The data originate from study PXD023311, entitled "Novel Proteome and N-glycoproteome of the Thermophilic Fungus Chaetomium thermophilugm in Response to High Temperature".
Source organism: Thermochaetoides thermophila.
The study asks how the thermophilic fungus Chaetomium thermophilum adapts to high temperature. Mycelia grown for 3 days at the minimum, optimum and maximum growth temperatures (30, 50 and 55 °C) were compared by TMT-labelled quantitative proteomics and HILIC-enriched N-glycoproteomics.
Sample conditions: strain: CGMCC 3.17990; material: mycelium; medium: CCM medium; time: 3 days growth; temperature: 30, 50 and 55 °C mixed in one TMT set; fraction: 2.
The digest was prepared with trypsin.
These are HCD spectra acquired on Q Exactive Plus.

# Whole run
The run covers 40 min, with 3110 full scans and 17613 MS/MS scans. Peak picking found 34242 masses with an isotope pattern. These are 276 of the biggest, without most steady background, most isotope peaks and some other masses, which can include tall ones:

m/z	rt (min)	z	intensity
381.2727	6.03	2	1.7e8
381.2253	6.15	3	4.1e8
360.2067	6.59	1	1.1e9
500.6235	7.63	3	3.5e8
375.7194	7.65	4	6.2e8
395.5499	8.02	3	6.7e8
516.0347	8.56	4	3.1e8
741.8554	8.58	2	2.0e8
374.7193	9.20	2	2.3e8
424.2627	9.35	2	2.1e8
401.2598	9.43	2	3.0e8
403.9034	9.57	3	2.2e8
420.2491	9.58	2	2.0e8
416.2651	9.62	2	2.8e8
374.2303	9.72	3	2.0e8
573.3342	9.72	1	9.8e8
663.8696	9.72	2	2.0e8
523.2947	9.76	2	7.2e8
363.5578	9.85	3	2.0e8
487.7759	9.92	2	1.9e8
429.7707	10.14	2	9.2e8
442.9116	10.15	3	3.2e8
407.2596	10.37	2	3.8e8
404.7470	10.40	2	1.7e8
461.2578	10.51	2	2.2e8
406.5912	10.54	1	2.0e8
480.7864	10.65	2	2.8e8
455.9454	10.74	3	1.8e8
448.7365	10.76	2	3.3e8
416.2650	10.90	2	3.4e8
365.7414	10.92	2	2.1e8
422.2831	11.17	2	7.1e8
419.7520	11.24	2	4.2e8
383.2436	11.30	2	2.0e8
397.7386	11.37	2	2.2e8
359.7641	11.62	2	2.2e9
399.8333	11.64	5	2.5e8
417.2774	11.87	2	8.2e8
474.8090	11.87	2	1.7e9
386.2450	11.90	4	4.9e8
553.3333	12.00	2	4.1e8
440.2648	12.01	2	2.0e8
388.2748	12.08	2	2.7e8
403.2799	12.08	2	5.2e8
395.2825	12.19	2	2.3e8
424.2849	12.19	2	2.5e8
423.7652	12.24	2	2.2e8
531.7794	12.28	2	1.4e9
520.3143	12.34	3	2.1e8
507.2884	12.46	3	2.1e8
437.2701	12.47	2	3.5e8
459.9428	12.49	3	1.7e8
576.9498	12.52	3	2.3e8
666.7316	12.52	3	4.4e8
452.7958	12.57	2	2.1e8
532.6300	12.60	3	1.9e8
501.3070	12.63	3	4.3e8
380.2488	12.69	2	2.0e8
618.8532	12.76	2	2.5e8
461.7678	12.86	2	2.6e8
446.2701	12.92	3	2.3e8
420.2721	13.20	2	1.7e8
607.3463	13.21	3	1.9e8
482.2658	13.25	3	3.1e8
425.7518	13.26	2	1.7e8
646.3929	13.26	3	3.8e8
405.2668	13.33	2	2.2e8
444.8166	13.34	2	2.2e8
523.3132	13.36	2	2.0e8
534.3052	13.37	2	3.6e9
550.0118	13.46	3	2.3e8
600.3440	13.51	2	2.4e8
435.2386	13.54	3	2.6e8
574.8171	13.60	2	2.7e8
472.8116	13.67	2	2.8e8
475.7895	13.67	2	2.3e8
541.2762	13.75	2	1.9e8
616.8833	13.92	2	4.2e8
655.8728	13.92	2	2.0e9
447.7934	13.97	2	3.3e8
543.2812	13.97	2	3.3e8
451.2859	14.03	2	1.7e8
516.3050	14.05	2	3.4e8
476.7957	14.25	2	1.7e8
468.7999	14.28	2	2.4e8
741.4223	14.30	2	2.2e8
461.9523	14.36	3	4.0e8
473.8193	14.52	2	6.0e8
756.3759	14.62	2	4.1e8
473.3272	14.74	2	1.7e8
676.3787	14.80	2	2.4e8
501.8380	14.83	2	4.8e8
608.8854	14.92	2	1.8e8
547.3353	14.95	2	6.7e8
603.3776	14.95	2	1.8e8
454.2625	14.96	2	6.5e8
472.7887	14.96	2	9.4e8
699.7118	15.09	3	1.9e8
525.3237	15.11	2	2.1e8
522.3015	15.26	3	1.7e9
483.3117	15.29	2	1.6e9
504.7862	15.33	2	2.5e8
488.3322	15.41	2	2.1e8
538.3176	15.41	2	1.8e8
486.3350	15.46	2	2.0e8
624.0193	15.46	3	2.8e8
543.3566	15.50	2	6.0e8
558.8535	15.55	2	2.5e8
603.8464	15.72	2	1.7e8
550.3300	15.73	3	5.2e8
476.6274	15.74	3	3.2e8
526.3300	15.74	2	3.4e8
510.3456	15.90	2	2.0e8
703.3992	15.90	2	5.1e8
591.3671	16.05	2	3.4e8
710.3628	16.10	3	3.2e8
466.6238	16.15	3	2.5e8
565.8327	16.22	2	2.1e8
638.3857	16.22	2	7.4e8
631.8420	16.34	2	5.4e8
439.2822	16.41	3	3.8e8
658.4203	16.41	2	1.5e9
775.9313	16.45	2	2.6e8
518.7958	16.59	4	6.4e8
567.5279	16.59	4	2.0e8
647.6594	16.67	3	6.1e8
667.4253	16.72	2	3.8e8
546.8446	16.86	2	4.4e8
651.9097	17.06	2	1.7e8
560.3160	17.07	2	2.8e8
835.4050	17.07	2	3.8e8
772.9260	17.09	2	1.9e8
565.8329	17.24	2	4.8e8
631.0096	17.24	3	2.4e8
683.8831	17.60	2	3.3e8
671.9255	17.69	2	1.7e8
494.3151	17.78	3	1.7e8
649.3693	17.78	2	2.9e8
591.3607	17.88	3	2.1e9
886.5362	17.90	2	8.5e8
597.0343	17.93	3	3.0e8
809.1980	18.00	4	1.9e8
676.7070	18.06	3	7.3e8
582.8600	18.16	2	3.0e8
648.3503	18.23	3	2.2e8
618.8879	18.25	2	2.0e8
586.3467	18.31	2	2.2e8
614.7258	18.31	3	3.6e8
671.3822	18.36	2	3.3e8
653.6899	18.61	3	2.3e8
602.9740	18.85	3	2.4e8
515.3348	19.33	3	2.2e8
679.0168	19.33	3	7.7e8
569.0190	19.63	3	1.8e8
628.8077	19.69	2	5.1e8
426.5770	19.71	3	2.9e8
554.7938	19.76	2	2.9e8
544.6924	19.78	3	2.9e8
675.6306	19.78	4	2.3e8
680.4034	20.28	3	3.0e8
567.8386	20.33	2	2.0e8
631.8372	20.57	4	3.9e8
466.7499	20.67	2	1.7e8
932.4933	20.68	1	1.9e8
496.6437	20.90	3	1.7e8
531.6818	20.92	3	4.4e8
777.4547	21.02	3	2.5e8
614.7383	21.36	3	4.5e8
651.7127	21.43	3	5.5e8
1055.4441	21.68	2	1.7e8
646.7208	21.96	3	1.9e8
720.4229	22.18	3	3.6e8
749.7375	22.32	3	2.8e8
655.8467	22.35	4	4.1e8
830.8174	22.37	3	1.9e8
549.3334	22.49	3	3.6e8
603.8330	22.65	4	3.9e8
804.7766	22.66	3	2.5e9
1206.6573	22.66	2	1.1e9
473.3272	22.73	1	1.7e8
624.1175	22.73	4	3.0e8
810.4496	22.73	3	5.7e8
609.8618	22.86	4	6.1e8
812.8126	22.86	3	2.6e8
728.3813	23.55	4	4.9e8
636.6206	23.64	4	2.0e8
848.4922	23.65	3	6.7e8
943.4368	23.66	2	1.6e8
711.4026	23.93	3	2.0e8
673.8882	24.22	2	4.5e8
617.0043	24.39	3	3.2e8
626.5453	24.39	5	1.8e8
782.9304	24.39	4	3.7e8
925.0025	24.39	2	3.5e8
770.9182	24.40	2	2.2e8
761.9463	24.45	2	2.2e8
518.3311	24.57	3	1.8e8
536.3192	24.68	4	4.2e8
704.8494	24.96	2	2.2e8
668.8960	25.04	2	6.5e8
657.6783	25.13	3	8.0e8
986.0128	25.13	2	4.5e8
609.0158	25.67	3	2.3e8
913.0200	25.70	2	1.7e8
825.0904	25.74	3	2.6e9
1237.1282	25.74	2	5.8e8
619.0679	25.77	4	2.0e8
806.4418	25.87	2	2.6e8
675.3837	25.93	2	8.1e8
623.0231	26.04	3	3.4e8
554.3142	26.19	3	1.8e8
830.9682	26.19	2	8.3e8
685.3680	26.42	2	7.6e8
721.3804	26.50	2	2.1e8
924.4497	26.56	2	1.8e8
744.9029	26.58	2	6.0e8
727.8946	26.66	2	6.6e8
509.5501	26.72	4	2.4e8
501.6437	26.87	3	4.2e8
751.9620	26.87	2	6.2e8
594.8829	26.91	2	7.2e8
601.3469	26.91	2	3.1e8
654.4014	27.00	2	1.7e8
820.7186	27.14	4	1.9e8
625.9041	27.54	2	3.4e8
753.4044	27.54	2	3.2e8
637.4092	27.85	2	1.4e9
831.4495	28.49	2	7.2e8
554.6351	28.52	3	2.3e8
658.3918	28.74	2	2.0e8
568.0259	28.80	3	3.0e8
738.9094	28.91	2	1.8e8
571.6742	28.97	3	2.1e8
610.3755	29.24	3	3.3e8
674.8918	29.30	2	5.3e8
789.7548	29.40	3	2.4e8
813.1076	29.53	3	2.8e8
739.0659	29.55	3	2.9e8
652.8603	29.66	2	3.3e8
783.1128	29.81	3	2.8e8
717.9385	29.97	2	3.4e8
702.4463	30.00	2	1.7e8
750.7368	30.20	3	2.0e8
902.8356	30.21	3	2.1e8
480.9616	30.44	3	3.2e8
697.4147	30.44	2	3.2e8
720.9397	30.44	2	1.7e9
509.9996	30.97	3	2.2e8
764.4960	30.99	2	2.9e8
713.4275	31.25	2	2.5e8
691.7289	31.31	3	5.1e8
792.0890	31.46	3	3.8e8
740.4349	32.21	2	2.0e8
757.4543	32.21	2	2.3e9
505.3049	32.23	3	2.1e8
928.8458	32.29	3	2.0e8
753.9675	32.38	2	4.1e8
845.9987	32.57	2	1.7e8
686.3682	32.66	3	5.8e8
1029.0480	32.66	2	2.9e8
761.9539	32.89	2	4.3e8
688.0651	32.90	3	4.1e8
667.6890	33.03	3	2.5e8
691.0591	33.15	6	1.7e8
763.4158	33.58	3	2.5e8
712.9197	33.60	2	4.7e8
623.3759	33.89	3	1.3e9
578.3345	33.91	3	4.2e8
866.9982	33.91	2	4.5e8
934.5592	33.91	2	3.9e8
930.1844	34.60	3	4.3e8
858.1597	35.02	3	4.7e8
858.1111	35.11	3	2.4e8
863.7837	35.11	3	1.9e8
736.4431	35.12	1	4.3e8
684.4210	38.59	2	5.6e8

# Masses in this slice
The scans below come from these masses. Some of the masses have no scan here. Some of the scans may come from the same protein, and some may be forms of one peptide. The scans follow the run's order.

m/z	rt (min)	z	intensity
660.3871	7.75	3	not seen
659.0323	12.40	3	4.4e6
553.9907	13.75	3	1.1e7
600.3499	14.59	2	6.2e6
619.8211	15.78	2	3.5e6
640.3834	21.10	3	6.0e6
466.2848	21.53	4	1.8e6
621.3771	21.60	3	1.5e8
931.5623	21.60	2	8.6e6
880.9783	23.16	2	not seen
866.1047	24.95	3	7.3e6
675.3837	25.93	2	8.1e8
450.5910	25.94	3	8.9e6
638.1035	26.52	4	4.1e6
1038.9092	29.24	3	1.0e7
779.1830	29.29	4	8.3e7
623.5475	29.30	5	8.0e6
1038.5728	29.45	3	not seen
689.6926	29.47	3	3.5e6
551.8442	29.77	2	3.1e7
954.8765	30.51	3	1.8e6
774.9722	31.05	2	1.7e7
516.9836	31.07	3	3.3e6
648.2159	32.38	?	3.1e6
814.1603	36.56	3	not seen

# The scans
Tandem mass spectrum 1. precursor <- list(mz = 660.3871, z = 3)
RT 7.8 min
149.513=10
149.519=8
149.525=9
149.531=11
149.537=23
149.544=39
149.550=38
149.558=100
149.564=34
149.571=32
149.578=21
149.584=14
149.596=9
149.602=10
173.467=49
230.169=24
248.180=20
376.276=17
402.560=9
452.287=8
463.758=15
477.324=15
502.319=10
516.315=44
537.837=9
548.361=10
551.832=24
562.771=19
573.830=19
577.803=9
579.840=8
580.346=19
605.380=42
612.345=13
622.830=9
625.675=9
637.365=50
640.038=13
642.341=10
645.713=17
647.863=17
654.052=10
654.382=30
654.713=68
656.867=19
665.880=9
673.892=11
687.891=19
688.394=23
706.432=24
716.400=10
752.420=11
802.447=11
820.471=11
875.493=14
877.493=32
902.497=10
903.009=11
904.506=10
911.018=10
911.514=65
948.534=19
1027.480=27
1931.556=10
Rank 1: [+229.1629]-K[+229.1629]TNTQAGNTGATK[+229.1629] (firm, 99%)
From: Thioredoxin domain-containing protein (CTHT_0001030, G0RYY6, Chaetomium thermophilum)
Fragment assignments: 230.169 = tag ion, 376.276 = y1, 452.287 = b4^2+, 477.324 = y2, 516.315 = b5^2+, 548.361 = y3, 551.832 = b6^2+, 580.346 = b7^2+, 605.380 = y4, 637.365 = b8^2+, 654.382 = prec-18^3+, 654.713 = prec-17^3+, 687.891 = b9^2+, 688.394 = b9^2+ iso1, 706.432 = y5, 716.400 = b10^2+, 802.447 = b12^2+, 820.471 = y6, 877.493 = y7, 948.534 = y8

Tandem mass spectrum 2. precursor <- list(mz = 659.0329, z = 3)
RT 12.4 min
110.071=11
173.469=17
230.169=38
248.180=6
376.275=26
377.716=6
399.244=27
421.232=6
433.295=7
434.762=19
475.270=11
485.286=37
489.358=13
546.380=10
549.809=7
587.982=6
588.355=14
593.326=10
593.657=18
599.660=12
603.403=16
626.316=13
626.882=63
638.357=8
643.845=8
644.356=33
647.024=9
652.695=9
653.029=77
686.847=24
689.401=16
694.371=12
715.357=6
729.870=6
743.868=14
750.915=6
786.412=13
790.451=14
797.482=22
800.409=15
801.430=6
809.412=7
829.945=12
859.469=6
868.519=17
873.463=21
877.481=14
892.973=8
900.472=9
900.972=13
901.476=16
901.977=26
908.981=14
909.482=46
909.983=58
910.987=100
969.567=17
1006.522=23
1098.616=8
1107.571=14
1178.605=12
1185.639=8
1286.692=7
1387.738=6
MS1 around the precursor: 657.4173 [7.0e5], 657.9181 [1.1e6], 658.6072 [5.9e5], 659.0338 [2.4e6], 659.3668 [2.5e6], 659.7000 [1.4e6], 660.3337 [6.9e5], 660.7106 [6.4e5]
Rank 1: [+229.1629]-SGTLTTSETAH[+57.0215]NLK[+229.1629] (good, 90%)
From: Elongation factor 2 (CTHT_0033570, G0S5T7, Chaetomium thermophilum)
Fragment assignments: 110.071 = imm. H, 230.169 = tag ion, 376.275 = y1, 399.244 = y4^2+, 434.762 = y5^2+, 475.270 = b3, 485.286 = y6^2+, 489.358 = y2, 549.809 = y7^2+, 588.355 = b4, 593.326 = y8^2+, 603.403 = y3, 643.845 = y9^2+, 653.029 = prec-18^3+, 686.847 = b11^2+, 689.401 = b5, 694.371 = y10^2+, 743.868 = b12^2+, 750.915 = y11^2+, 790.451 = b6, 797.482 = y4, 800.409 = b13^2+, 801.430 = y12^2+, 829.945 = y13^2+, 859.469 = b7-18, 868.519 = y5, 877.481 = b7, 969.567 = y6, 1006.522 = b8, 1098.616 = y7, 1107.571 = b9, 1178.605 = b10, 1185.639 = y8, 1286.692 = y9, 1387.738 = y10

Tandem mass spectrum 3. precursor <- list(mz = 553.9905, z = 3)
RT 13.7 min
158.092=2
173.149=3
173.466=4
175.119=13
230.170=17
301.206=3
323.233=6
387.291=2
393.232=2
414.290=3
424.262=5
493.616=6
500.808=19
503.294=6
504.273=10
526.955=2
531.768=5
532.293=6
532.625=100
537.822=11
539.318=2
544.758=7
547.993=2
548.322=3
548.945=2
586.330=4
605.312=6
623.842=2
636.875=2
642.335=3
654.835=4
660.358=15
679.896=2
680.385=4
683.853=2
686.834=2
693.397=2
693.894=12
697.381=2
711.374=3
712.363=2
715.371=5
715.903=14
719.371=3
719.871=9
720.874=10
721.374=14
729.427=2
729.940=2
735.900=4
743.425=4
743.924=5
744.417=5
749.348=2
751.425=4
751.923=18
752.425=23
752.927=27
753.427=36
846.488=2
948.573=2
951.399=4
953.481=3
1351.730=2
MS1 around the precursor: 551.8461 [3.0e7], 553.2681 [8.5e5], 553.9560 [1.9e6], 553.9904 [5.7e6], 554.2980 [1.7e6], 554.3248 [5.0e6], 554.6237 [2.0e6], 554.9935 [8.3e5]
Rank 1: [+229.1629]-ALM[+57.0215]DK[+229.1629]PTNVR (speculative, 30%); else [+229.1629]-ALMD[+57.0215]K[+229.1629]PTNVR (speculative, 10%); else something unlisted (tentative, 60%)
Same sequence; the site is what is uncertain.
From: Elongation factor 2 (CTHT_0033570, G0S5T7, Chaetomium thermophilum), if the peptide is right
Fragment assignments (best match): 158.092 = y1-17, 175.119 = y1, 230.170 = tag ion, 301.206 = b1, 414.290 = b2, 537.822 = b5^2+, 547.993 = prec-18^3+, 548.322 = prec-18^3+ iso1, 586.330 = y5, 623.842 = y8^2+, 636.875 = b7^2+, 680.385 = y9^2+, 693.894 = b8^2+, 743.425 = b9^2+, 743.924 = b9^2+ iso1

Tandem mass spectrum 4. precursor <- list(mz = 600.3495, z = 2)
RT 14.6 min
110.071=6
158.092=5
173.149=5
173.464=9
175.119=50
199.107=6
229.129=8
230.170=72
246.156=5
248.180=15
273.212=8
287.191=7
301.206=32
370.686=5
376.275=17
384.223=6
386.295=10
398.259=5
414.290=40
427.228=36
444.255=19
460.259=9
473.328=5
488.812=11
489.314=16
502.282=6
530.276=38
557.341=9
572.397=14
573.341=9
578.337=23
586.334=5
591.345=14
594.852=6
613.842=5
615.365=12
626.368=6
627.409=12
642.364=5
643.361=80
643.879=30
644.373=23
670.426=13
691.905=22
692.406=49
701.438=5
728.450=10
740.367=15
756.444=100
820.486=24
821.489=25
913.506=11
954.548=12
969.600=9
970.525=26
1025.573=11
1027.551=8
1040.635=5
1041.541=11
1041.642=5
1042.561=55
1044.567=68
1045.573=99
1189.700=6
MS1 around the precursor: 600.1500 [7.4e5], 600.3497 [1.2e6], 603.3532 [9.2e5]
Rank 1: [+229.1629]-GGGQ[+0.9840]IIPTAR (firm, 98%)
From: Elongation factor 2 (CTHT_0033570, G0S5T7, Chaetomium thermophilum)
Fragment assignments: 158.092 = y1-17, 175.119 = y1, 229.129 = y2-17, 230.170 = tag ion, 246.156 = y2, 287.191 = b1, 427.228 = y4-17, 444.255 = y4, 502.282 = a4, 530.276 = b4, 557.341 = y5, 591.345 = prec-18^2+, 615.365 = a5, 643.361 = b5, 670.426 = y6, 728.450 = a6, 756.444 = b6, 913.506 = y9, 954.548 = b8, 1025.573 = b9

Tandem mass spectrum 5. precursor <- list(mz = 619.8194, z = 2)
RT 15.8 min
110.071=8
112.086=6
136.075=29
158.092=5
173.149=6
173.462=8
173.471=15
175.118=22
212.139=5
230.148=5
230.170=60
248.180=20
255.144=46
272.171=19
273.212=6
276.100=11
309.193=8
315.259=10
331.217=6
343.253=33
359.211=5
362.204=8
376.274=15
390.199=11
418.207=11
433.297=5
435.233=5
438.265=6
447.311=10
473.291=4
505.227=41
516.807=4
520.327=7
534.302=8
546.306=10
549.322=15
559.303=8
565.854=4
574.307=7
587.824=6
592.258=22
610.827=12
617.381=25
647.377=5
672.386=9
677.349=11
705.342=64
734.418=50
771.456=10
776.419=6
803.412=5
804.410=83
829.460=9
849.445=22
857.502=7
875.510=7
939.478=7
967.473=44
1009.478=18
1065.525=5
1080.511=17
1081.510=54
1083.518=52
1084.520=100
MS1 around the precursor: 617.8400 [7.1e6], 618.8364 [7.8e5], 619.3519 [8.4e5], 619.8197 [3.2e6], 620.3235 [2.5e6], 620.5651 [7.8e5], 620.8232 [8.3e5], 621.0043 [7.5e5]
Rank 1: [+229.1629]-C[+57.0215]DSIVYPR (good, 90%)
From: MIP18 family-like domain-containing protein (CTHT_0054910, G0SBV3, Chaetomium thermophilum)
Fragment assignments: 112.086 = imm. R-17, 136.075 = imm. Y, 158.092 = y1-17, 175.118 = y1, 230.170 = tag ion, 255.144 = y2-17, 272.171 = y2, 362.204 = a1, 390.199 = b1, 418.207 = y3-17, 435.233 = y3, 505.227 = b2, 534.302 = y4, 592.258 = b3, 677.349 = a4, 705.342 = b4, 734.418 = y6, 776.419 = a5, 804.410 = b5, 849.445 = y7, 939.478 = a6, 967.473 = b6

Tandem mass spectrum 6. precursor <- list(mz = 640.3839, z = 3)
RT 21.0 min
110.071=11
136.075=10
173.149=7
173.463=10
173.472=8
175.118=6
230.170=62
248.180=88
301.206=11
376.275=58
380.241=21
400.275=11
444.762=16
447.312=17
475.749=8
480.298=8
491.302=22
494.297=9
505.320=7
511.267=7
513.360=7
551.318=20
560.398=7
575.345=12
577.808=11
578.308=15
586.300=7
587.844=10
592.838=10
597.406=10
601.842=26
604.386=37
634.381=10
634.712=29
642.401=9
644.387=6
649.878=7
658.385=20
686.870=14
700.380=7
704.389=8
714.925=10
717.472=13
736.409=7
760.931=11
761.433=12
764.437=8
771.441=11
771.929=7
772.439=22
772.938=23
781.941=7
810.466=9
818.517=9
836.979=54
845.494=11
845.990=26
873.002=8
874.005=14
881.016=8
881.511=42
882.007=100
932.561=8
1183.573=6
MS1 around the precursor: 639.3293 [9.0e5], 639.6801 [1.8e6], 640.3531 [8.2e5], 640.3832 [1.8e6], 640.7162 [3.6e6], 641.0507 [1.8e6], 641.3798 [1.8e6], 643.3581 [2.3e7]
Rank 1: [+229.1629]-K[+229.1629]D[+57.0215]EVNTLLDK[+229.1629] (good, 85%); else something unlisted (speculative, 15%)
From: Elongation factor 2 (CTHT_0033570, G0S5T7, Chaetomium thermophilum)
Fragment assignments: 230.170 = tag ion, 376.275 = y1, 380.241 = b2^2+, 444.762 = b3^2+, 491.302 = y2, 494.297 = b4^2+, 551.318 = b5^2+, 592.838 = b6-18^2+, 601.842 = b6^2+, 604.386 = y3, 634.381 = prec-18^3+, 634.712 = prec-17^3+, 658.385 = b7^2+, 714.925 = b8^2+, 717.472 = y4, 772.439 = b9^2+, 772.938 = b9^2+ iso1, 818.517 = y5, 932.561 = y6

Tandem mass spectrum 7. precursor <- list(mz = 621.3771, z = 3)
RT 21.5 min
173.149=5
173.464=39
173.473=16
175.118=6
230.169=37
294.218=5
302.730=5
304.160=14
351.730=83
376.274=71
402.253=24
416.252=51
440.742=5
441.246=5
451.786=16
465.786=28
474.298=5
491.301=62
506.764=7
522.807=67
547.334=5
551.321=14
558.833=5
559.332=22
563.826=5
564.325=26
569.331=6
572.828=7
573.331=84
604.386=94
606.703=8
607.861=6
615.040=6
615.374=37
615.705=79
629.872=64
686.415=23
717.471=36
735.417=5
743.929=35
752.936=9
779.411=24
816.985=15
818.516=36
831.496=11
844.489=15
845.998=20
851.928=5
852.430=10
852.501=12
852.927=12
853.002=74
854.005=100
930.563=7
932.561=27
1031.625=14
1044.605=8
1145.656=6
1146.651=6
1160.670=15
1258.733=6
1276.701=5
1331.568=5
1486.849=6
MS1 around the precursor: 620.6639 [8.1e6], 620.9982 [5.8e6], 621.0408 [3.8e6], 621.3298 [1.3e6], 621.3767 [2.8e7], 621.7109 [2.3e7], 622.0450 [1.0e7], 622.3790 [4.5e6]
Against scan 6, this peptide measures about 57.02 Da lighter. The peaks in common include that scan's y1, y2, y3, y4, y5 and y6. Moved by the same mass, divided by the ion's charge: that scan's b2^2+ to 351.730, b3^2+ to 416.252, b4^2+ to 465.786, b5^2+ to 522.807, b6^2+ to 573.331.
Rank 1: [+229.1629]-K[+229.1629]DEVNTLLDK[+229.1629] (firm, 99%)
From: Elongation factor 2 (CTHT_0033570, G0S5T7, Chaetomium thermophilum)
Fragment assignments: 230.169 = tag ion, 294.218 = b1^2+, 351.730 = b2^2+, 376.274 = y1, 416.252 = b3^2+, 465.786 = b4^2+, 491.301 = y2, 522.807 = b5^2+, 564.325 = b6-18^2+, 573.331 = b6^2+, 604.386 = y3, 615.374 = prec-18^3+, 615.705 = prec-17^3+, 629.872 = b7^2+, 686.415 = b8^2+, 717.471 = y4, 735.417 = b9-17^2+, 743.929 = b9^2+, 818.516 = y5, 831.496 = b3, 930.563 = b4, 932.561 = y6, 1031.625 = y7, 1044.605 = b5, 1145.656 = b6, 1146.651 = b6 iso1, 1160.670 = y8, 1258.733 = b7, 1486.849 = b9

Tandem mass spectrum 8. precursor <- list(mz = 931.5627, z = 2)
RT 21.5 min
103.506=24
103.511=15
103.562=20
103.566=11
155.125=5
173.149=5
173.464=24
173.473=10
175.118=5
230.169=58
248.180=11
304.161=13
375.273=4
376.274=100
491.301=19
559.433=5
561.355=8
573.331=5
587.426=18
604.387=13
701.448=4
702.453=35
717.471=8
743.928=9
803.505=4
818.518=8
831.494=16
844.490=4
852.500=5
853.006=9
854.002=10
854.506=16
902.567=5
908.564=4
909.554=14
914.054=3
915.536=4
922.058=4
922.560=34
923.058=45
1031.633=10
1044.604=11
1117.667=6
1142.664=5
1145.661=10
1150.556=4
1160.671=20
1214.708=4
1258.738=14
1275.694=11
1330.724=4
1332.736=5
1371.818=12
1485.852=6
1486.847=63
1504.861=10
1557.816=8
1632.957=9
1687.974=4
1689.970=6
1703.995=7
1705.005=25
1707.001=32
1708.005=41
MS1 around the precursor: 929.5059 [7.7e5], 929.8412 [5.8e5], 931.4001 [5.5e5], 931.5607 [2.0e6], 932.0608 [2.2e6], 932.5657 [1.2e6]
The same neutral mass as scan 7, at another charge and at about the same time. The peaks in common include scan 7's b9^2+, y1, y2, y3, y4, y5, y7 and y8.
Rank 1: [+229.1629]-K[+229.1629]DEVNTLLDK[+229.1629] (firm, 99%)
From: Elongation factor 2 (CTHT_0033570, G0S5T7, Chaetomium thermophilum)
Fragment assignments: 230.169 = tag ion, 376.274 = y1, 491.301 = y2, 559.433 = a1, 573.331 = b6^2+, 587.426 = b1, 604.387 = y3, 702.453 = b2, 717.471 = y4, 743.928 = b9^2+, 803.505 = a3, 818.518 = y5, 831.494 = b3, 915.536 = y6-17, 922.560 = prec-18^2+, 923.058 = prec-18^2+ iso1, 1031.633 = y7, 1044.604 = b5, 1142.664 = y8-18, 1145.661 = b6, 1160.671 = y8, 1258.738 = b7, 1275.694 = y9, 1371.818 = b8, 1486.847 = b9

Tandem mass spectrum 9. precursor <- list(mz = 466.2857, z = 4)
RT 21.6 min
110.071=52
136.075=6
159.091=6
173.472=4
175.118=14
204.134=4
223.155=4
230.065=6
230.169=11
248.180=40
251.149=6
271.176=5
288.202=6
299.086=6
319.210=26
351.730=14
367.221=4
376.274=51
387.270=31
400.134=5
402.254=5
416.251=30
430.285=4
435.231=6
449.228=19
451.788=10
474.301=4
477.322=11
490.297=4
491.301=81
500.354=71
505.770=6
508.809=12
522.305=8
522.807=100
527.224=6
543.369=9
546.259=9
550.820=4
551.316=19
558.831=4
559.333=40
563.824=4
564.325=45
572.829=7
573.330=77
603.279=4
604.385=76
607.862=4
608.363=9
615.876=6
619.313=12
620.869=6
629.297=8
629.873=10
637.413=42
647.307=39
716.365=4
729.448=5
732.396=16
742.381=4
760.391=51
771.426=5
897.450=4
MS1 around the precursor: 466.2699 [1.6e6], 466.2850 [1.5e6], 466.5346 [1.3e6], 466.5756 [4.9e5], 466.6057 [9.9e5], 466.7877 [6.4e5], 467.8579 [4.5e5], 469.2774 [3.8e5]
Same neutral mass as scan 8, at another charge and at about the same time. Recurring here: scan 8's b6^2+, y1, y2 and y3.
Rank 1: [+229.1629]-K[+229.1629]DEVNTLLDK[+229.1629] (firm, 99%)
From: Elongation factor 2 (CTHT_0033570, G0S5T7, Chaetomium thermophilum)
Fragment assignments: 230.169 = tag ion, 351.730 = b2^2+, 376.274 = y1, 416.251 = b3^2+, 491.301 = y2, 522.807 = b5^2+, 564.325 = b6-18^2+, 573.330 = b6^2+, 604.385 = y3, 620.869 = b7-18^2+, 629.873 = b7^2+

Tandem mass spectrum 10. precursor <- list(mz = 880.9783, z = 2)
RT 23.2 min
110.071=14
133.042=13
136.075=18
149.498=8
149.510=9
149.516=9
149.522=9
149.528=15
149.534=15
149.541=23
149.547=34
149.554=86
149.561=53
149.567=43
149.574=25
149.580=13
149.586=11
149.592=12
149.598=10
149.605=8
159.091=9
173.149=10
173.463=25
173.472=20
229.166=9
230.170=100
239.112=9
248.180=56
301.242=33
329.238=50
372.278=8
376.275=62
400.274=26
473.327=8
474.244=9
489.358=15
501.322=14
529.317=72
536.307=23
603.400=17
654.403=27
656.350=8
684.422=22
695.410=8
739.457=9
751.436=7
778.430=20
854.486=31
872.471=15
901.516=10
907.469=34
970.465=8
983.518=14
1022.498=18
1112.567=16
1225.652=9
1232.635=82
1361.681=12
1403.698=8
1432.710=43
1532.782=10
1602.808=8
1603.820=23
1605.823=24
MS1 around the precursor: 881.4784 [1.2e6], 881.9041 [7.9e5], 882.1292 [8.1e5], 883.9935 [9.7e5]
Rank 1: [+229.1629]-VAEPLDEELC[+57.0215]K[+229.1629] (firm, 99%)
From: Elongation factor 2 (CTHT_0033570, G0S5T7, Chaetomium thermophilum)
Fragment assignments: 133.042 = imm. C(cam), 230.170 = tag ion, 301.242 = a1, 329.238 = b1, 372.278 = a2, 376.275 = y1, 400.274 = b2, 501.322 = a3, 529.317 = b3, 536.307 = y2, 739.457 = b5, 778.430 = y4, 854.486 = b6, 872.471 = prec-17^2+, 907.469 = y5, 983.518 = b7, 1022.498 = y6, 1112.567 = b8, 1225.652 = b9, 1232.635 = y8, 1361.681 = y9, 1432.710 = y10

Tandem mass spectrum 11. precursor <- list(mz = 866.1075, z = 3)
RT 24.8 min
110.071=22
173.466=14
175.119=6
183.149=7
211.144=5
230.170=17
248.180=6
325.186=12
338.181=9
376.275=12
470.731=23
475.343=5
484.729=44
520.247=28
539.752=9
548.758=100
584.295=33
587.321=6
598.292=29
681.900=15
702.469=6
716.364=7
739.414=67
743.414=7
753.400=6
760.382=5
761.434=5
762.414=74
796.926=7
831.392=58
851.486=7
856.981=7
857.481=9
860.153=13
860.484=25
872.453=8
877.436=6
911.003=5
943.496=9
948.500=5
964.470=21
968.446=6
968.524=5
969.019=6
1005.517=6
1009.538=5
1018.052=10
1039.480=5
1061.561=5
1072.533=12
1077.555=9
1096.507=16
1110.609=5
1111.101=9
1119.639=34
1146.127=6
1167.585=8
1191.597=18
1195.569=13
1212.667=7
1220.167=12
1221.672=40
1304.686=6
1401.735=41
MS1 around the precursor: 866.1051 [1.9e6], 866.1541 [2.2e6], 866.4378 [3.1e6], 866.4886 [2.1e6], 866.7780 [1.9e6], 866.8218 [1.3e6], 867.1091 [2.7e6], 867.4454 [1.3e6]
Rank 1: [+229.1629]-DLEEDHAGVPLNISDPVVQ[+0.9840]YR (good, 95%)
From: Elongation factor 2 (CTHT_0033570, G0S5T7, Chaetomium thermophilum)
Fragment assignments: 110.071 = imm. H, 175.119 = y1, 183.149 = internal PL-28, 211.144 = internal PL, 230.170 = tag ion, 325.186 = internal PLN, 338.181 = y2, 484.729 = b6^2+, 520.247 = b7^2+, 539.752 = b8-18^2+, 548.758 = b8^2+, 587.321 = b3, 598.292 = b9^2+, 716.364 = b4, 760.382 = b12^2+, 762.414 = y6, 831.392 = b5, 877.436 = y7, 964.470 = y8, 968.446 = b6, 1039.480 = b7, 1077.555 = y9, 1096.507 = b8, 1167.585 = a9, 1191.597 = y10, 1195.569 = b9, 1304.686 = y11, 1401.735 = y12

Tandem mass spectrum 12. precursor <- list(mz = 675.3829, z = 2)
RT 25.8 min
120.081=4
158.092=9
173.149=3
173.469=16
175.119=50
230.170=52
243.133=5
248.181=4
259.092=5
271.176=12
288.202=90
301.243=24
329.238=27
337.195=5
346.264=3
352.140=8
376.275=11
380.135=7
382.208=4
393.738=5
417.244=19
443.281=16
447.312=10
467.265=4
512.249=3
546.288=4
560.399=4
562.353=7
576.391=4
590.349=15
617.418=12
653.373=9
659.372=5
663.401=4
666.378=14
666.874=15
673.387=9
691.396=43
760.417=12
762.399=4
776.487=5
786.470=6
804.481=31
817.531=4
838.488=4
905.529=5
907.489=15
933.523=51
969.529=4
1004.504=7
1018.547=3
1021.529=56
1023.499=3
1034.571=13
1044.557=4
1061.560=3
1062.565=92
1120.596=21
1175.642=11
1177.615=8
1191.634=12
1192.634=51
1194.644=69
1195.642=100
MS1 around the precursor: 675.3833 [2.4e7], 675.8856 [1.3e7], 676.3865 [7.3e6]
Rank 1: [+229.1629]-VNFTIEEIR (firm, 99%)
From: Elongation factor 2 (CTHT_0033570, G0S5T7, Chaetomium thermophilum)
Fragment assignments: 120.081 = imm. F, 158.092 = y1-17, 175.119 = y1, 230.170 = tag ion, 243.133 = internal IE, 259.092 = internal EE, 271.176 = y2-17, 288.202 = y2, 301.243 = a1, 329.238 = b1, 417.244 = y3, 443.281 = b2, 546.288 = y4, 562.353 = a3, 590.349 = b3, 659.372 = y5, 663.401 = a4, 666.378 = prec-18^2+, 666.874 = prec-17^2+, 673.387 = b4-18, 691.396 = b4, 760.417 = y6, 776.487 = a5, 786.470 = b5-18, 804.481 = b5, 905.529 = a6, 907.489 = y7, 933.523 = b6, 1004.504 = y8-17, 1021.529 = y8, 1034.571 = a7, 1044.557 = b7-18, 1062.565 = b7, 1175.642 = b8

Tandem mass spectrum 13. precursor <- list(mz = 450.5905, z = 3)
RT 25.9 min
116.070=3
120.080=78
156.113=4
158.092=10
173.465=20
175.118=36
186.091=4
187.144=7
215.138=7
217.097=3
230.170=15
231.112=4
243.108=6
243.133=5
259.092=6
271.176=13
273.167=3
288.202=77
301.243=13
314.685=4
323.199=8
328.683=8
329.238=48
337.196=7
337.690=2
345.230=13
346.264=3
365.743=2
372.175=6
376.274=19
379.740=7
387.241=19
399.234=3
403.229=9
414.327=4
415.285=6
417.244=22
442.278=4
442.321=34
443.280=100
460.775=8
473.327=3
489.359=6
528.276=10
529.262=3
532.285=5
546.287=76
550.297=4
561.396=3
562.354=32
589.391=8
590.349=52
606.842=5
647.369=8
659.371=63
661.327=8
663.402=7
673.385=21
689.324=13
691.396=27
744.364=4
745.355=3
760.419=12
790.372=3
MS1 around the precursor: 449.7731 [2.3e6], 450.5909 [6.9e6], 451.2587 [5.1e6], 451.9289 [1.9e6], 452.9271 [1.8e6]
Same neutral mass as scan 12, at another charge and at about the same time. Shared peaks include that scan's b3, b4, y1, y2, y3, y4, y5 and y6.
Rank 1: [+229.1629]-VNFTIEEIR (firm, 99%)
From: Elongation factor 2 (CTHT_0033570, G0S5T7, Chaetomium thermophilum)
Fragment assignments: 120.080 = imm. F, 158.092 = y1-17, 175.118 = y1, 187.144 = internal TI-28, 215.138 = internal TI, 230.170 = tag ion, 243.133 = internal IE, 259.092 = internal EE, 271.176 = y2-17, 288.202 = y2, 301.243 = a1, 329.238 = b1, 372.175 = internal IEE, 399.234 = y3-18, 415.285 = a2, 417.244 = y3, 443.280 = b2, 528.276 = y4-18, 529.262 = y4-17, 546.287 = y4, 562.354 = a3, 590.349 = b3, 659.371 = y5, 663.402 = a4, 673.385 = b4-18, 691.396 = b4, 760.419 = y6

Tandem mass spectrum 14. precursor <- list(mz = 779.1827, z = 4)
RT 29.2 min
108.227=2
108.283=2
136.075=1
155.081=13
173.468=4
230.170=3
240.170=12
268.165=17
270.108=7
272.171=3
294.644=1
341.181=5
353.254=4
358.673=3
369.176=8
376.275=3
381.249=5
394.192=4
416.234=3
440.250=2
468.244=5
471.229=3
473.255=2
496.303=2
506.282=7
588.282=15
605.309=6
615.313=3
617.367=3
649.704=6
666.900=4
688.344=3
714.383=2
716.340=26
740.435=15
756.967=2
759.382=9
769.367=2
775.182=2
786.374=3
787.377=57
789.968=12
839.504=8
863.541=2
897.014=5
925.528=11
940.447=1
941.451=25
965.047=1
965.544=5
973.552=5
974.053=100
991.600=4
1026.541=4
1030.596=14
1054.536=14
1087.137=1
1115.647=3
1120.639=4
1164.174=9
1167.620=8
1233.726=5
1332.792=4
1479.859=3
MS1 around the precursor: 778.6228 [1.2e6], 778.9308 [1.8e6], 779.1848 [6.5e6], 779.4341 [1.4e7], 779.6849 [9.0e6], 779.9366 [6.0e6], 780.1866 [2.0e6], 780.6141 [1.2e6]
Rank 1: [+229.1629]-GEGDQAPGILPGDVVFVIEQK[+229.1629]PHPR (firm, 99%)
From: Mitochondrial protein import protein mas5-like protein (CTHT_0067190, G0SGQ5, Chaetomium thermophilum)
Fragment assignments: 155.081 = internal PG, 230.170 = tag ion, 268.165 = internal PGI, 270.108 = internal PGD, 272.171 = y2, 369.176 = internal PGDV, 381.249 = internal PGIL, 416.234 = b2, 468.244 = internal PGDVV, 473.255 = b3, 496.303 = y6^2+, 506.282 = y4, 588.282 = b4, 615.313 = internal PGDVVF, 617.367 = y8^2+, 649.704 = y15^3+, 666.900 = y9^2+, 688.344 = a5, 716.340 = b5, 740.435 = y10^2+, 759.382 = a6, 769.367 = b6-18, 787.377 = b6, 789.968 = y11^2+, 839.504 = y12^2+, 863.541 = y5, 897.014 = y13^2+, 925.528 = y14^2+, 941.451 = b8, 965.047 = y15-18^2+, 965.544 = y15-17^2+, 974.053 = y15^2+, 991.600 = y6, 1026.541 = a9, 1030.596 = y16^2+, 1054.536 = b9, 1087.137 = y17^2+, 1115.647 = y18^2+, 1120.639 = y7, 1164.174 = y19^2+, 1167.620 = b10, 1233.726 = y8, 1332.792 = y9, 1479.859 = y10

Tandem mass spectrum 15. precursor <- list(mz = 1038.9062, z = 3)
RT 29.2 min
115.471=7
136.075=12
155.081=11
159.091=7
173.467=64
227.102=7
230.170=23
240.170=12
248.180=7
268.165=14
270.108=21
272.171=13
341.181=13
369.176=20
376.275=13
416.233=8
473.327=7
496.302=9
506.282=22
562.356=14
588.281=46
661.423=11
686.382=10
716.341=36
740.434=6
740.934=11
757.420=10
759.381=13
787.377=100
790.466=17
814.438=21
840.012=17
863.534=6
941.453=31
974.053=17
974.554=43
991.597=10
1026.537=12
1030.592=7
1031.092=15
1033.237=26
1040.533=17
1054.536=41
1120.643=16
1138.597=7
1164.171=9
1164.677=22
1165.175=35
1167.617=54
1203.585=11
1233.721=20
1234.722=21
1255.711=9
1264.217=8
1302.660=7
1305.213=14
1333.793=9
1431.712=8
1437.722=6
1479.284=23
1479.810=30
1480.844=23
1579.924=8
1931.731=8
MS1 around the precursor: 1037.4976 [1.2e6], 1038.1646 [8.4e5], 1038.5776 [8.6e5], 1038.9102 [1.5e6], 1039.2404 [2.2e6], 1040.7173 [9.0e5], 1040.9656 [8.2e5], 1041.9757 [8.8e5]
Rank 1: none found

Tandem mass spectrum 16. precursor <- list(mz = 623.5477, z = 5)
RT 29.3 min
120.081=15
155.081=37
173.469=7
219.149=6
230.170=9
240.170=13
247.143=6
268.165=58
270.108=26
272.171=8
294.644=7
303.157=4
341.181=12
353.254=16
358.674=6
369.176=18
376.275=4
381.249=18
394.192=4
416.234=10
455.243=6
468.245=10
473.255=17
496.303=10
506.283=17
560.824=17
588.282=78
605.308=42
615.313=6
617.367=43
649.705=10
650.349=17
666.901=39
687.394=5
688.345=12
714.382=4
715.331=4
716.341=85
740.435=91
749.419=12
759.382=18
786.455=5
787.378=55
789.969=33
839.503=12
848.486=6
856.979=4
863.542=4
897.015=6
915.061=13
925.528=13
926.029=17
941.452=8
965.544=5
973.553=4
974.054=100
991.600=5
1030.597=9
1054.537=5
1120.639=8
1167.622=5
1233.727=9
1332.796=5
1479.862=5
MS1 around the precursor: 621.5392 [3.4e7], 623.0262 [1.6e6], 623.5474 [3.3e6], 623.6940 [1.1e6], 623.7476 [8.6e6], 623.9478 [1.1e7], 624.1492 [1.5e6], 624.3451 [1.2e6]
Same neutral mass as scan 14, at another charge and at about the same time. Recurring here: that scan's y10^2+, y11^2+, y12^2+, y13^2+, y14^2+, y15^2+, y15^3+ and y16^2+.
Rank 1: [+229.1629]-GEGDQAPGILPGDVVFVIEQK[+229.1629]PHPR (firm, 99%)
From: Mitochondrial protein import protein mas5-like protein (CTHT_0067190, G0SGQ5, Chaetomium thermophilum)
Fragment assignments: 120.081 = imm. F, 155.081 = internal PG, 219.149 = internal VF-28, 230.170 = tag ion, 247.143 = internal VF, 268.165 = internal PGI, 270.108 = internal PGD, 272.171 = y2, 369.176 = internal PGDV, 381.249 = internal PGIL, 416.234 = b2, 455.243 = b3-18, 468.245 = internal PGDVV, 473.255 = b3, 496.303 = y6^2+, 506.283 = y4, 560.824 = y7^2+, 588.282 = b4, 615.313 = internal PGDVVF, 617.367 = y8^2+, 649.705 = y15^3+, 666.901 = y9^2+, 687.394 = y16^3+, 688.345 = a5, 716.341 = b5, 740.435 = y10^2+, 759.382 = a6, 787.378 = b6, 789.969 = y11^2+, 839.503 = y12^2+, 863.542 = y5, 897.015 = y13^2+, 925.528 = y14^2+, 926.029 = y14^2+ iso1, 941.452 = b8, 965.544 = y15-17^2+, 974.054 = y15^2+, 991.600 = y6, 1030.597 = y16^2+, 1054.537 = b9, 1120.639 = y7, 1167.622 = b10, 1233.727 = y8, 1332.796 = y9, 1479.862 = y10

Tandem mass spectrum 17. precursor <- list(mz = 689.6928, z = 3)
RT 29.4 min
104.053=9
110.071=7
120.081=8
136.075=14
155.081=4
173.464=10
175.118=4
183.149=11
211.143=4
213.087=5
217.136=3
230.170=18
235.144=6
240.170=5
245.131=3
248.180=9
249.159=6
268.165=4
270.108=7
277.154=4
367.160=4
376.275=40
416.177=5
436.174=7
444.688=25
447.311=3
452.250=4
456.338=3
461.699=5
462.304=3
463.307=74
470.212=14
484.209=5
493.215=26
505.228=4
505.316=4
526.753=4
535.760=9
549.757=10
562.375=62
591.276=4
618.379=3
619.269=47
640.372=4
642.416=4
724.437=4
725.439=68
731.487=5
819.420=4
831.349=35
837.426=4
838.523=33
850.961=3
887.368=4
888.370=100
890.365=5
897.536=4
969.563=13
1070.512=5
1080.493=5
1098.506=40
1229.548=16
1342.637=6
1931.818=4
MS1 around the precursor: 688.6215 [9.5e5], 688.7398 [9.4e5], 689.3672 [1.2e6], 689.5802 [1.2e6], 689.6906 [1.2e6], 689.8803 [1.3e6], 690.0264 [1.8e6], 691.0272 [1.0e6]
Rank 1: [+229.1629]-DC[+57.0215]NPN[+0.9840]GPLMLYVSK[+229.1629] (good, 95%)
From: Elongation factor 2 (CTHT_0033570, G0S5T7, Chaetomium thermophilum)
Fragment assignments: 104.053 = imm. M, 136.075 = imm. Y, 155.081 = internal GP, 183.149 = internal PL-28, 211.143 = internal PL, 213.087 = internal PN[+0.9840], 217.136 = internal LM-28, 230.170 = tag ion, 245.131 = internal LM, 249.159 = internal LY-28, 268.165 = internal GPL, 270.108 = internal PN[+0.9840]G, 277.154 = internal LY, 367.160 = internal PN[+0.9840]GP, 376.275 = y1, 463.307 = y2, 505.228 = b2, 562.375 = y3, 591.276 = a3, 619.269 = b3, 725.439 = y4, 831.349 = b5, 838.523 = y5, 888.370 = b6, 969.563 = y6, 1070.512 = a8, 1080.493 = b8-18, 1098.506 = b8, 1229.548 = b9, 1342.637 = b10

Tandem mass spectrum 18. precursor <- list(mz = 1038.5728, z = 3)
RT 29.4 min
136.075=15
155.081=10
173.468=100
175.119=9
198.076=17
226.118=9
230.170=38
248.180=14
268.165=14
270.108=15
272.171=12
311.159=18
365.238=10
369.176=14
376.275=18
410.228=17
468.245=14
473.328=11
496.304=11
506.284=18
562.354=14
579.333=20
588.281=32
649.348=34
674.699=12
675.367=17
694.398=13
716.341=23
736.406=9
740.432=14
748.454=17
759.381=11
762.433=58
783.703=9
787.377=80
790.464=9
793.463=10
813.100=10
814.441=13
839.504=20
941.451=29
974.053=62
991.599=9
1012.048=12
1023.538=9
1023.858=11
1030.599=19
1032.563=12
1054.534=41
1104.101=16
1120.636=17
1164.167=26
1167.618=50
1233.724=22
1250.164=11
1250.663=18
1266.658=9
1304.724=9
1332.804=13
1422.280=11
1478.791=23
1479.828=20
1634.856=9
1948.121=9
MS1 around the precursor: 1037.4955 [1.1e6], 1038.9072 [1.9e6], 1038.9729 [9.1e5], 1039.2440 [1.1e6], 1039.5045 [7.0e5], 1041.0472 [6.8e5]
The same neutral mass as scan 14, in a different charge state and at about the same time. Shared peaks include scan 14's y7, y8, y9, y10^2+, y12^2+, y15^2+, y16^2+ and y19^2+.
Rank 1: [+229.1629]-GEGDQAPGILPGDVVFVIEQK[+229.1629]PHPR (firm, 99%)
From: Mitochondrial protein import protein mas5-like protein (CTHT_0067190, G0SGQ5, Chaetomium thermophilum)
Fragment assignments: 155.081 = internal PG, 175.119 = y1, 226.118 = internal APG, 230.170 = tag ion, 268.165 = internal PGI, 270.108 = internal PGD, 272.171 = y2, 369.176 = internal PGDV, 468.245 = internal PGDVV, 496.304 = y6^2+, 506.284 = y4, 588.281 = b4, 716.341 = b5, 740.432 = y10^2+, 759.381 = a6, 787.377 = b6, 839.504 = y12^2+, 941.451 = b8, 974.053 = y15^2+, 991.599 = y6, 1030.599 = y16^2+, 1032.563 = prec-18^3+, 1054.534 = b9, 1120.636 = y7, 1164.167 = y19^2+, 1167.618 = b10, 1233.724 = y8, 1304.724 = b21^2+, 1332.804 = y9, 1634.856 = b15

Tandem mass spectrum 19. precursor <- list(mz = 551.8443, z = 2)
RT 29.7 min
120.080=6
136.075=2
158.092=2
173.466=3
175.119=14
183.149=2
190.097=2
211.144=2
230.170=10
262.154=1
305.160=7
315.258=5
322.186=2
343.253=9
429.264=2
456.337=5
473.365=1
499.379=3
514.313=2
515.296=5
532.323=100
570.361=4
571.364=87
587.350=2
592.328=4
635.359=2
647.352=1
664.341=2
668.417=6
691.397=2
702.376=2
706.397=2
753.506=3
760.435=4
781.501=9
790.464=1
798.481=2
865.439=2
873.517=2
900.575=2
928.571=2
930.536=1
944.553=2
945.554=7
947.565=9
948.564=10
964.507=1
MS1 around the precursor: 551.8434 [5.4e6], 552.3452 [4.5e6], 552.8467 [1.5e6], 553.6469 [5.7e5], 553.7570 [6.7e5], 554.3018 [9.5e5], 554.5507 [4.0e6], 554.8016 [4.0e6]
Rank 1: [+229.1629]-ILDPIFR (firm, 99%)
From: Elongation factor 2 (CTHT_0033570, G0S5T7, Chaetomium thermophilum)
Fragment assignments: 120.080 = imm. F, 158.092 = y1-17, 175.119 = y1, 183.149 = internal PI-28, 211.144 = internal PI, 230.170 = tag ion, 305.160 = y2-17, 315.258 = a1, 322.186 = y2, 343.253 = b1, 456.337 = b2, 514.313 = y4-18, 515.296 = y4-17, 532.323 = y4, 571.364 = b3, 647.352 = y5, 668.417 = b4, 753.506 = a5, 760.435 = y6, 781.501 = b5, 900.575 = a6, 928.571 = b6

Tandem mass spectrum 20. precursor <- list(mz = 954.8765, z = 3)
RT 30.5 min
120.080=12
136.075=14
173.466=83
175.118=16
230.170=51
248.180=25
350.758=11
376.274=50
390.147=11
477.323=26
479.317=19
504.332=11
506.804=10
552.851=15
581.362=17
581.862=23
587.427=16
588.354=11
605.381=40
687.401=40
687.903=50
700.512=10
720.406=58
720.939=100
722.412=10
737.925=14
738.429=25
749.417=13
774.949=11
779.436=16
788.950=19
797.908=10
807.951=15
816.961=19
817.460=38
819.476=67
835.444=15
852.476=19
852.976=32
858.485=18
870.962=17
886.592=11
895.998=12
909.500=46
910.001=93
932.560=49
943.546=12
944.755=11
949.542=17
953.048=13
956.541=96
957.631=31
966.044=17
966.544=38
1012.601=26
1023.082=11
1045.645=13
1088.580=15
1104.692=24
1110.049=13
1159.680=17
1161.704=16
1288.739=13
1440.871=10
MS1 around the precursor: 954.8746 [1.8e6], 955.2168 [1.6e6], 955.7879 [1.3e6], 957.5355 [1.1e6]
Rank 1: [+229.1629]-K[+229.1629]IWAFGPDTTGANLLVDQTK[+229.1629] (firm, 99%)
From: Elongation factor 2 (CTHT_0033570, G0S5T7, Chaetomium thermophilum)
Fragment assignments: 120.080 = imm. F, 230.170 = tag ion, 350.758 = b2^2+, 376.274 = y1, 477.323 = y2, 479.317 = b4^2+, 552.851 = b5^2+, 581.362 = b6^2+, 581.862 = b6^2+ iso1, 587.427 = b1, 588.354 = y3-17, 605.381 = y3, 687.401 = b8^2+, 687.903 = b8^2+ iso1, 700.512 = b2, 720.406 = y4, 737.925 = b9^2+, 779.436 = b10-18^2+, 807.951 = b11-18^2+, 816.961 = b11^2+, 817.460 = b11^2+ iso1, 819.476 = y5, 852.476 = b12^2+, 852.976 = b12^2+ iso1, 870.962 = y15-18^2+, 886.592 = b3, 909.500 = b13^2+, 910.001 = b13^2+ iso1, 932.560 = y6, 957.631 = b4, 966.044 = b14^2+, 966.544 = b14^2+ iso1, 1045.645 = y7, 1104.692 = b5, 1159.680 = y8, 1161.704 = b6

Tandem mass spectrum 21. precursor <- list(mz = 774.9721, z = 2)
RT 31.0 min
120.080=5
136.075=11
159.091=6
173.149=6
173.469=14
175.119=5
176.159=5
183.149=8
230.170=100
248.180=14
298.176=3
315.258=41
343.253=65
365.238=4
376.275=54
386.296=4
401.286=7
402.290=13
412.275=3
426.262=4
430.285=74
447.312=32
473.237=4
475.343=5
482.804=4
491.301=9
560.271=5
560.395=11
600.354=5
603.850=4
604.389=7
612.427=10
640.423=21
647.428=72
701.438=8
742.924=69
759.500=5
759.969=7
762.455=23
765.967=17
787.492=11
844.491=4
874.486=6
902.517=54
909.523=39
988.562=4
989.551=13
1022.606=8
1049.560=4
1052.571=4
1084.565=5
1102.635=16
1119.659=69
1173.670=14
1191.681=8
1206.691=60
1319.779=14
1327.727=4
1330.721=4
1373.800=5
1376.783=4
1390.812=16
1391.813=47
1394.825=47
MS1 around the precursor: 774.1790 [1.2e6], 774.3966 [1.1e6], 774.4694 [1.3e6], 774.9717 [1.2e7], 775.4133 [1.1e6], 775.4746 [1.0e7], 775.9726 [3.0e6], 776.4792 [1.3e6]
Rank 1: [+229.1629]-ISPIFDSLAK[+229.1629] (firm, 99%)
From: Thioredoxin domain-containing protein (CTHT_0001030, G0RYY6, Chaetomium thermophilum)
Fragment assignments: 120.080 = imm. F, 230.170 = tag ion, 298.176 = internal SPI, 315.258 = a1, 343.253 = b1, 376.275 = y1, 402.290 = a2, 412.275 = b2-18, 430.285 = b2, 447.312 = y2, 473.237 = internal PIFD, 560.271 = internal PIFDS, 560.395 = y3, 603.850 = y9^2+, 612.427 = a4, 640.423 = b4, 647.428 = y4, 759.500 = a5, 762.455 = y5, 765.967 = prec-18^2+, 787.492 = b5, 902.517 = b6, 909.523 = y6, 989.551 = b7, 1022.606 = y7, 1102.635 = b8, 1119.659 = y8, 1173.670 = b9, 1206.691 = y9

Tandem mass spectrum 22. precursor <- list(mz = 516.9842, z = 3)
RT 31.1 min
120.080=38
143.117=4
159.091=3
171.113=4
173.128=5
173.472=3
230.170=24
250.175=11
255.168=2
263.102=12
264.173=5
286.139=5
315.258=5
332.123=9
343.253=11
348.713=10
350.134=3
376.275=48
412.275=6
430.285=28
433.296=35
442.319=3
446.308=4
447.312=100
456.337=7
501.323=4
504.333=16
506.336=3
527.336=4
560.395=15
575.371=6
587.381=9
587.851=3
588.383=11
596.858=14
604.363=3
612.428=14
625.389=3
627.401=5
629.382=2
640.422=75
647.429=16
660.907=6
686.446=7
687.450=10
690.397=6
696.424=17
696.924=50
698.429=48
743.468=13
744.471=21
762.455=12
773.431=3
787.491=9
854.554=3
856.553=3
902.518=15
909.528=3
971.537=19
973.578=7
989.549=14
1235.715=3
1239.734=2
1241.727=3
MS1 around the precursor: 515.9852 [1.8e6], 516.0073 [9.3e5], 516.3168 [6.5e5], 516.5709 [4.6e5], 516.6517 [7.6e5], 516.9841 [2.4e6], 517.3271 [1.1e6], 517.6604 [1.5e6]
Same neutral mass as scan 21, in a different charge state and at about the same time. Recurring here: that scan's b6, b7, y1, y2, y3, y4, y5 and y6.
Rank 1: [+229.1629]-ISPIFDSLAK[+229.1629] (firm, 99%)
From: Thioredoxin domain-containing protein (CTHT_0001030, G0RYY6, Chaetomium thermophilum)
Fragment assignments: 120.080 = imm. F, 230.170 = tag ion, 263.102 = internal FD, 315.258 = a1, 332.123 = internal FDS-18, 343.253 = b1, 350.134 = internal FDS, 376.275 = y1, 412.275 = b2-18, 430.285 = b2, 447.312 = y2, 527.336 = b3, 560.395 = y3, 612.428 = a4, 640.422 = b4, 647.429 = y4, 762.455 = y5, 787.491 = b5, 902.518 = b6, 909.528 = y6, 971.537 = b7-18, 989.549 = b7

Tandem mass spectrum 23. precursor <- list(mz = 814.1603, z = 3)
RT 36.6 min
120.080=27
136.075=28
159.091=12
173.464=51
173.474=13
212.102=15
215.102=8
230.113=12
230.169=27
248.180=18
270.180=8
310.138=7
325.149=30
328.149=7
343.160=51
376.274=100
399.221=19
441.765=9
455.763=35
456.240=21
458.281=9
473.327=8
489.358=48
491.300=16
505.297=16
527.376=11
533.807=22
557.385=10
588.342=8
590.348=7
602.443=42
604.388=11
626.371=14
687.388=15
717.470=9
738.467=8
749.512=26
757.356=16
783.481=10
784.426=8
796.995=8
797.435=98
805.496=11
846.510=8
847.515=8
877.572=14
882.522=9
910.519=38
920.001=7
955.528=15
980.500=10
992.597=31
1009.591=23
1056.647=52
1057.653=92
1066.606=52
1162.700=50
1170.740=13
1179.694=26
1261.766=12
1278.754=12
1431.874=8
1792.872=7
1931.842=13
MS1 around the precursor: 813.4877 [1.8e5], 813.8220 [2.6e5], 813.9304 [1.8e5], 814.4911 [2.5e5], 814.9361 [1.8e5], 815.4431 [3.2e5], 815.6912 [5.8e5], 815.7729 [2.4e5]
Rank 1: [+229.1629]-DLPAGNIVGLVGIDQFLLK[+229.1629] (firm, 99%)
From: Elongation factor 2 (CTHT_0033570, G0S5T7, Chaetomium thermophilum)
Fragment assignments: 120.080 = imm. F, 230.169 = tag ion, 270.180 = internal IVG, 376.274 = y1, 458.281 = b2, 489.358 = y2, 602.443 = y3, 626.371 = b4, 749.512 = y4, 797.435 = b6, 877.572 = y5, 882.522 = a7, 910.519 = b7, 992.597 = y6, 1009.591 = b8, 1066.606 = b9, 1162.700 = y8, 1179.694 = b10, 1261.766 = y9, 1278.754 = b11, 1431.874 = y11

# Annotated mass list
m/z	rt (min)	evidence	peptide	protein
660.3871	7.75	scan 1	[+229.1629]-K[+229.1629]TNTQAGNTGATK[+229.1629]	Thioredoxin domain-containing protein (G0RYY6)
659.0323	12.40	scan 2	[+229.1629]-SGTLTTSETAH[+57.0215]NLK[+229.1629]	Elongation factor 2 (G0S5T7)
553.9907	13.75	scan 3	[+229.1629]-ALM[+57.0215]DK[+229.1629]PTNVR (only a guess)	Elongation factor 2 (G0S5T7), if the peptide is right
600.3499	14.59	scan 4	[+229.1629]-GGGQ[+0.9840]IIPTAR	Elongation factor 2 (G0S5T7)
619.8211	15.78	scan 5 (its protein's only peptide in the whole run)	[+229.1629]-C[+57.0215]DSIVYPR	MIP18 family-like domain-containing protein (G0SBV3) (rests on one peptide)
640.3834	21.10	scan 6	[+229.1629]-K[+229.1629]D[+57.0215]EVNTLLDK[+229.1629]	Elongation factor 2 (G0S5T7)
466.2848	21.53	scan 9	[+229.1629]-K[+229.1629]DEVNTLLDK[+229.1629]	Elongation factor 2 (G0S5T7)
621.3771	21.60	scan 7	[+229.1629]-K[+229.1629]DEVNTLLDK[+229.1629]	Elongation factor 2 (G0S5T7)
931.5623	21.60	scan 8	[+229.1629]-K[+229.1629]DEVNTLLDK[+229.1629]	Elongation factor 2 (G0S5T7)
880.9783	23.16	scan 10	[+229.1629]-VAEPLDEELC[+57.0215]K[+229.1629]	Elongation factor 2 (G0S5T7)
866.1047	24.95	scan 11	[+229.1629]-DLEEDHAGVPLNISDPVVQ[+0.9840]YR	Elongation factor 2 (G0S5T7)
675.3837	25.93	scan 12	[+229.1629]-VNFTIEEIR	Elongation factor 2 (G0S5T7)
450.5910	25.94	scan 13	[+229.1629]-VNFTIEEIR	Elongation factor 2 (G0S5T7)
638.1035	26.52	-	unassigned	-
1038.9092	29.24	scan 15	unassigned	-
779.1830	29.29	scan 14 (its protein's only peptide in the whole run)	[+229.1629]-GEGDQAPGILPGDVVFVIEQK[+229.1629]PHPR	Mitochondrial protein import protein mas5-like protein (G0SGQ5) (rests on one peptide)
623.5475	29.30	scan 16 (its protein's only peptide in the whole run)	[+229.1629]-GEGDQAPGILPGDVVFVIEQK[+229.1629]PHPR	Mitochondrial protein import protein mas5-like protein (G0SGQ5) (rests on one peptide)
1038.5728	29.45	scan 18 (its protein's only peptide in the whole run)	[+229.1629]-GEGDQAPGILPGDVVFVIEQK[+229.1629]PHPR	Mitochondrial protein import protein mas5-like protein (G0SGQ5) (rests on one peptide)
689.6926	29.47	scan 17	[+229.1629]-DC[+57.0215]NPN[+0.9840]GPLMLYVSK[+229.1629]	Elongation factor 2 (G0S5T7)
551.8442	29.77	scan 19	[+229.1629]-ILDPIFR	Elongation factor 2 (G0S5T7)
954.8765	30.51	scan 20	[+229.1629]-K[+229.1629]IWAFGPDTTGANLLVDQTK[+229.1629]	Elongation factor 2 (G0S5T7)
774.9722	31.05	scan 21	[+229.1629]-ISPIFDSLAK[+229.1629]	Thioredoxin domain-containing protein (G0RYY6)
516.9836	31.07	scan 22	[+229.1629]-ISPIFDSLAK[+229.1629]	Thioredoxin domain-containing protein (G0RYY6)
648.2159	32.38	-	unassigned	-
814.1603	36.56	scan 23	[+229.1629]-DLPAGNIVGLVGIDQFLLK[+229.1629]	Elongation factor 2 (G0S5T7)

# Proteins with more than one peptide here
- Scans 1, 21 and 22: 2 peptides of Thioredoxin domain-containing protein (CTHT_0001030, G0RYY6, Chaetomium thermophilum). These scans cover residues 36-45 and 182-194 of its 211 residues.
- Scans 2, 4, 6, 7, 8, 9, 10, 11, 12, 13, 17, 19, 20 and 23: 10 peptides of Elongation factor 2 (CTHT_0033570, G0S5T7, Chaetomium thermophilum). These scans cover residues 2-10, 279-285, 295-304, 373-386, 449-481, 546-566, 591-601, 634-653 and 703-712 of its 845 residues. Scan 3 may belong here too.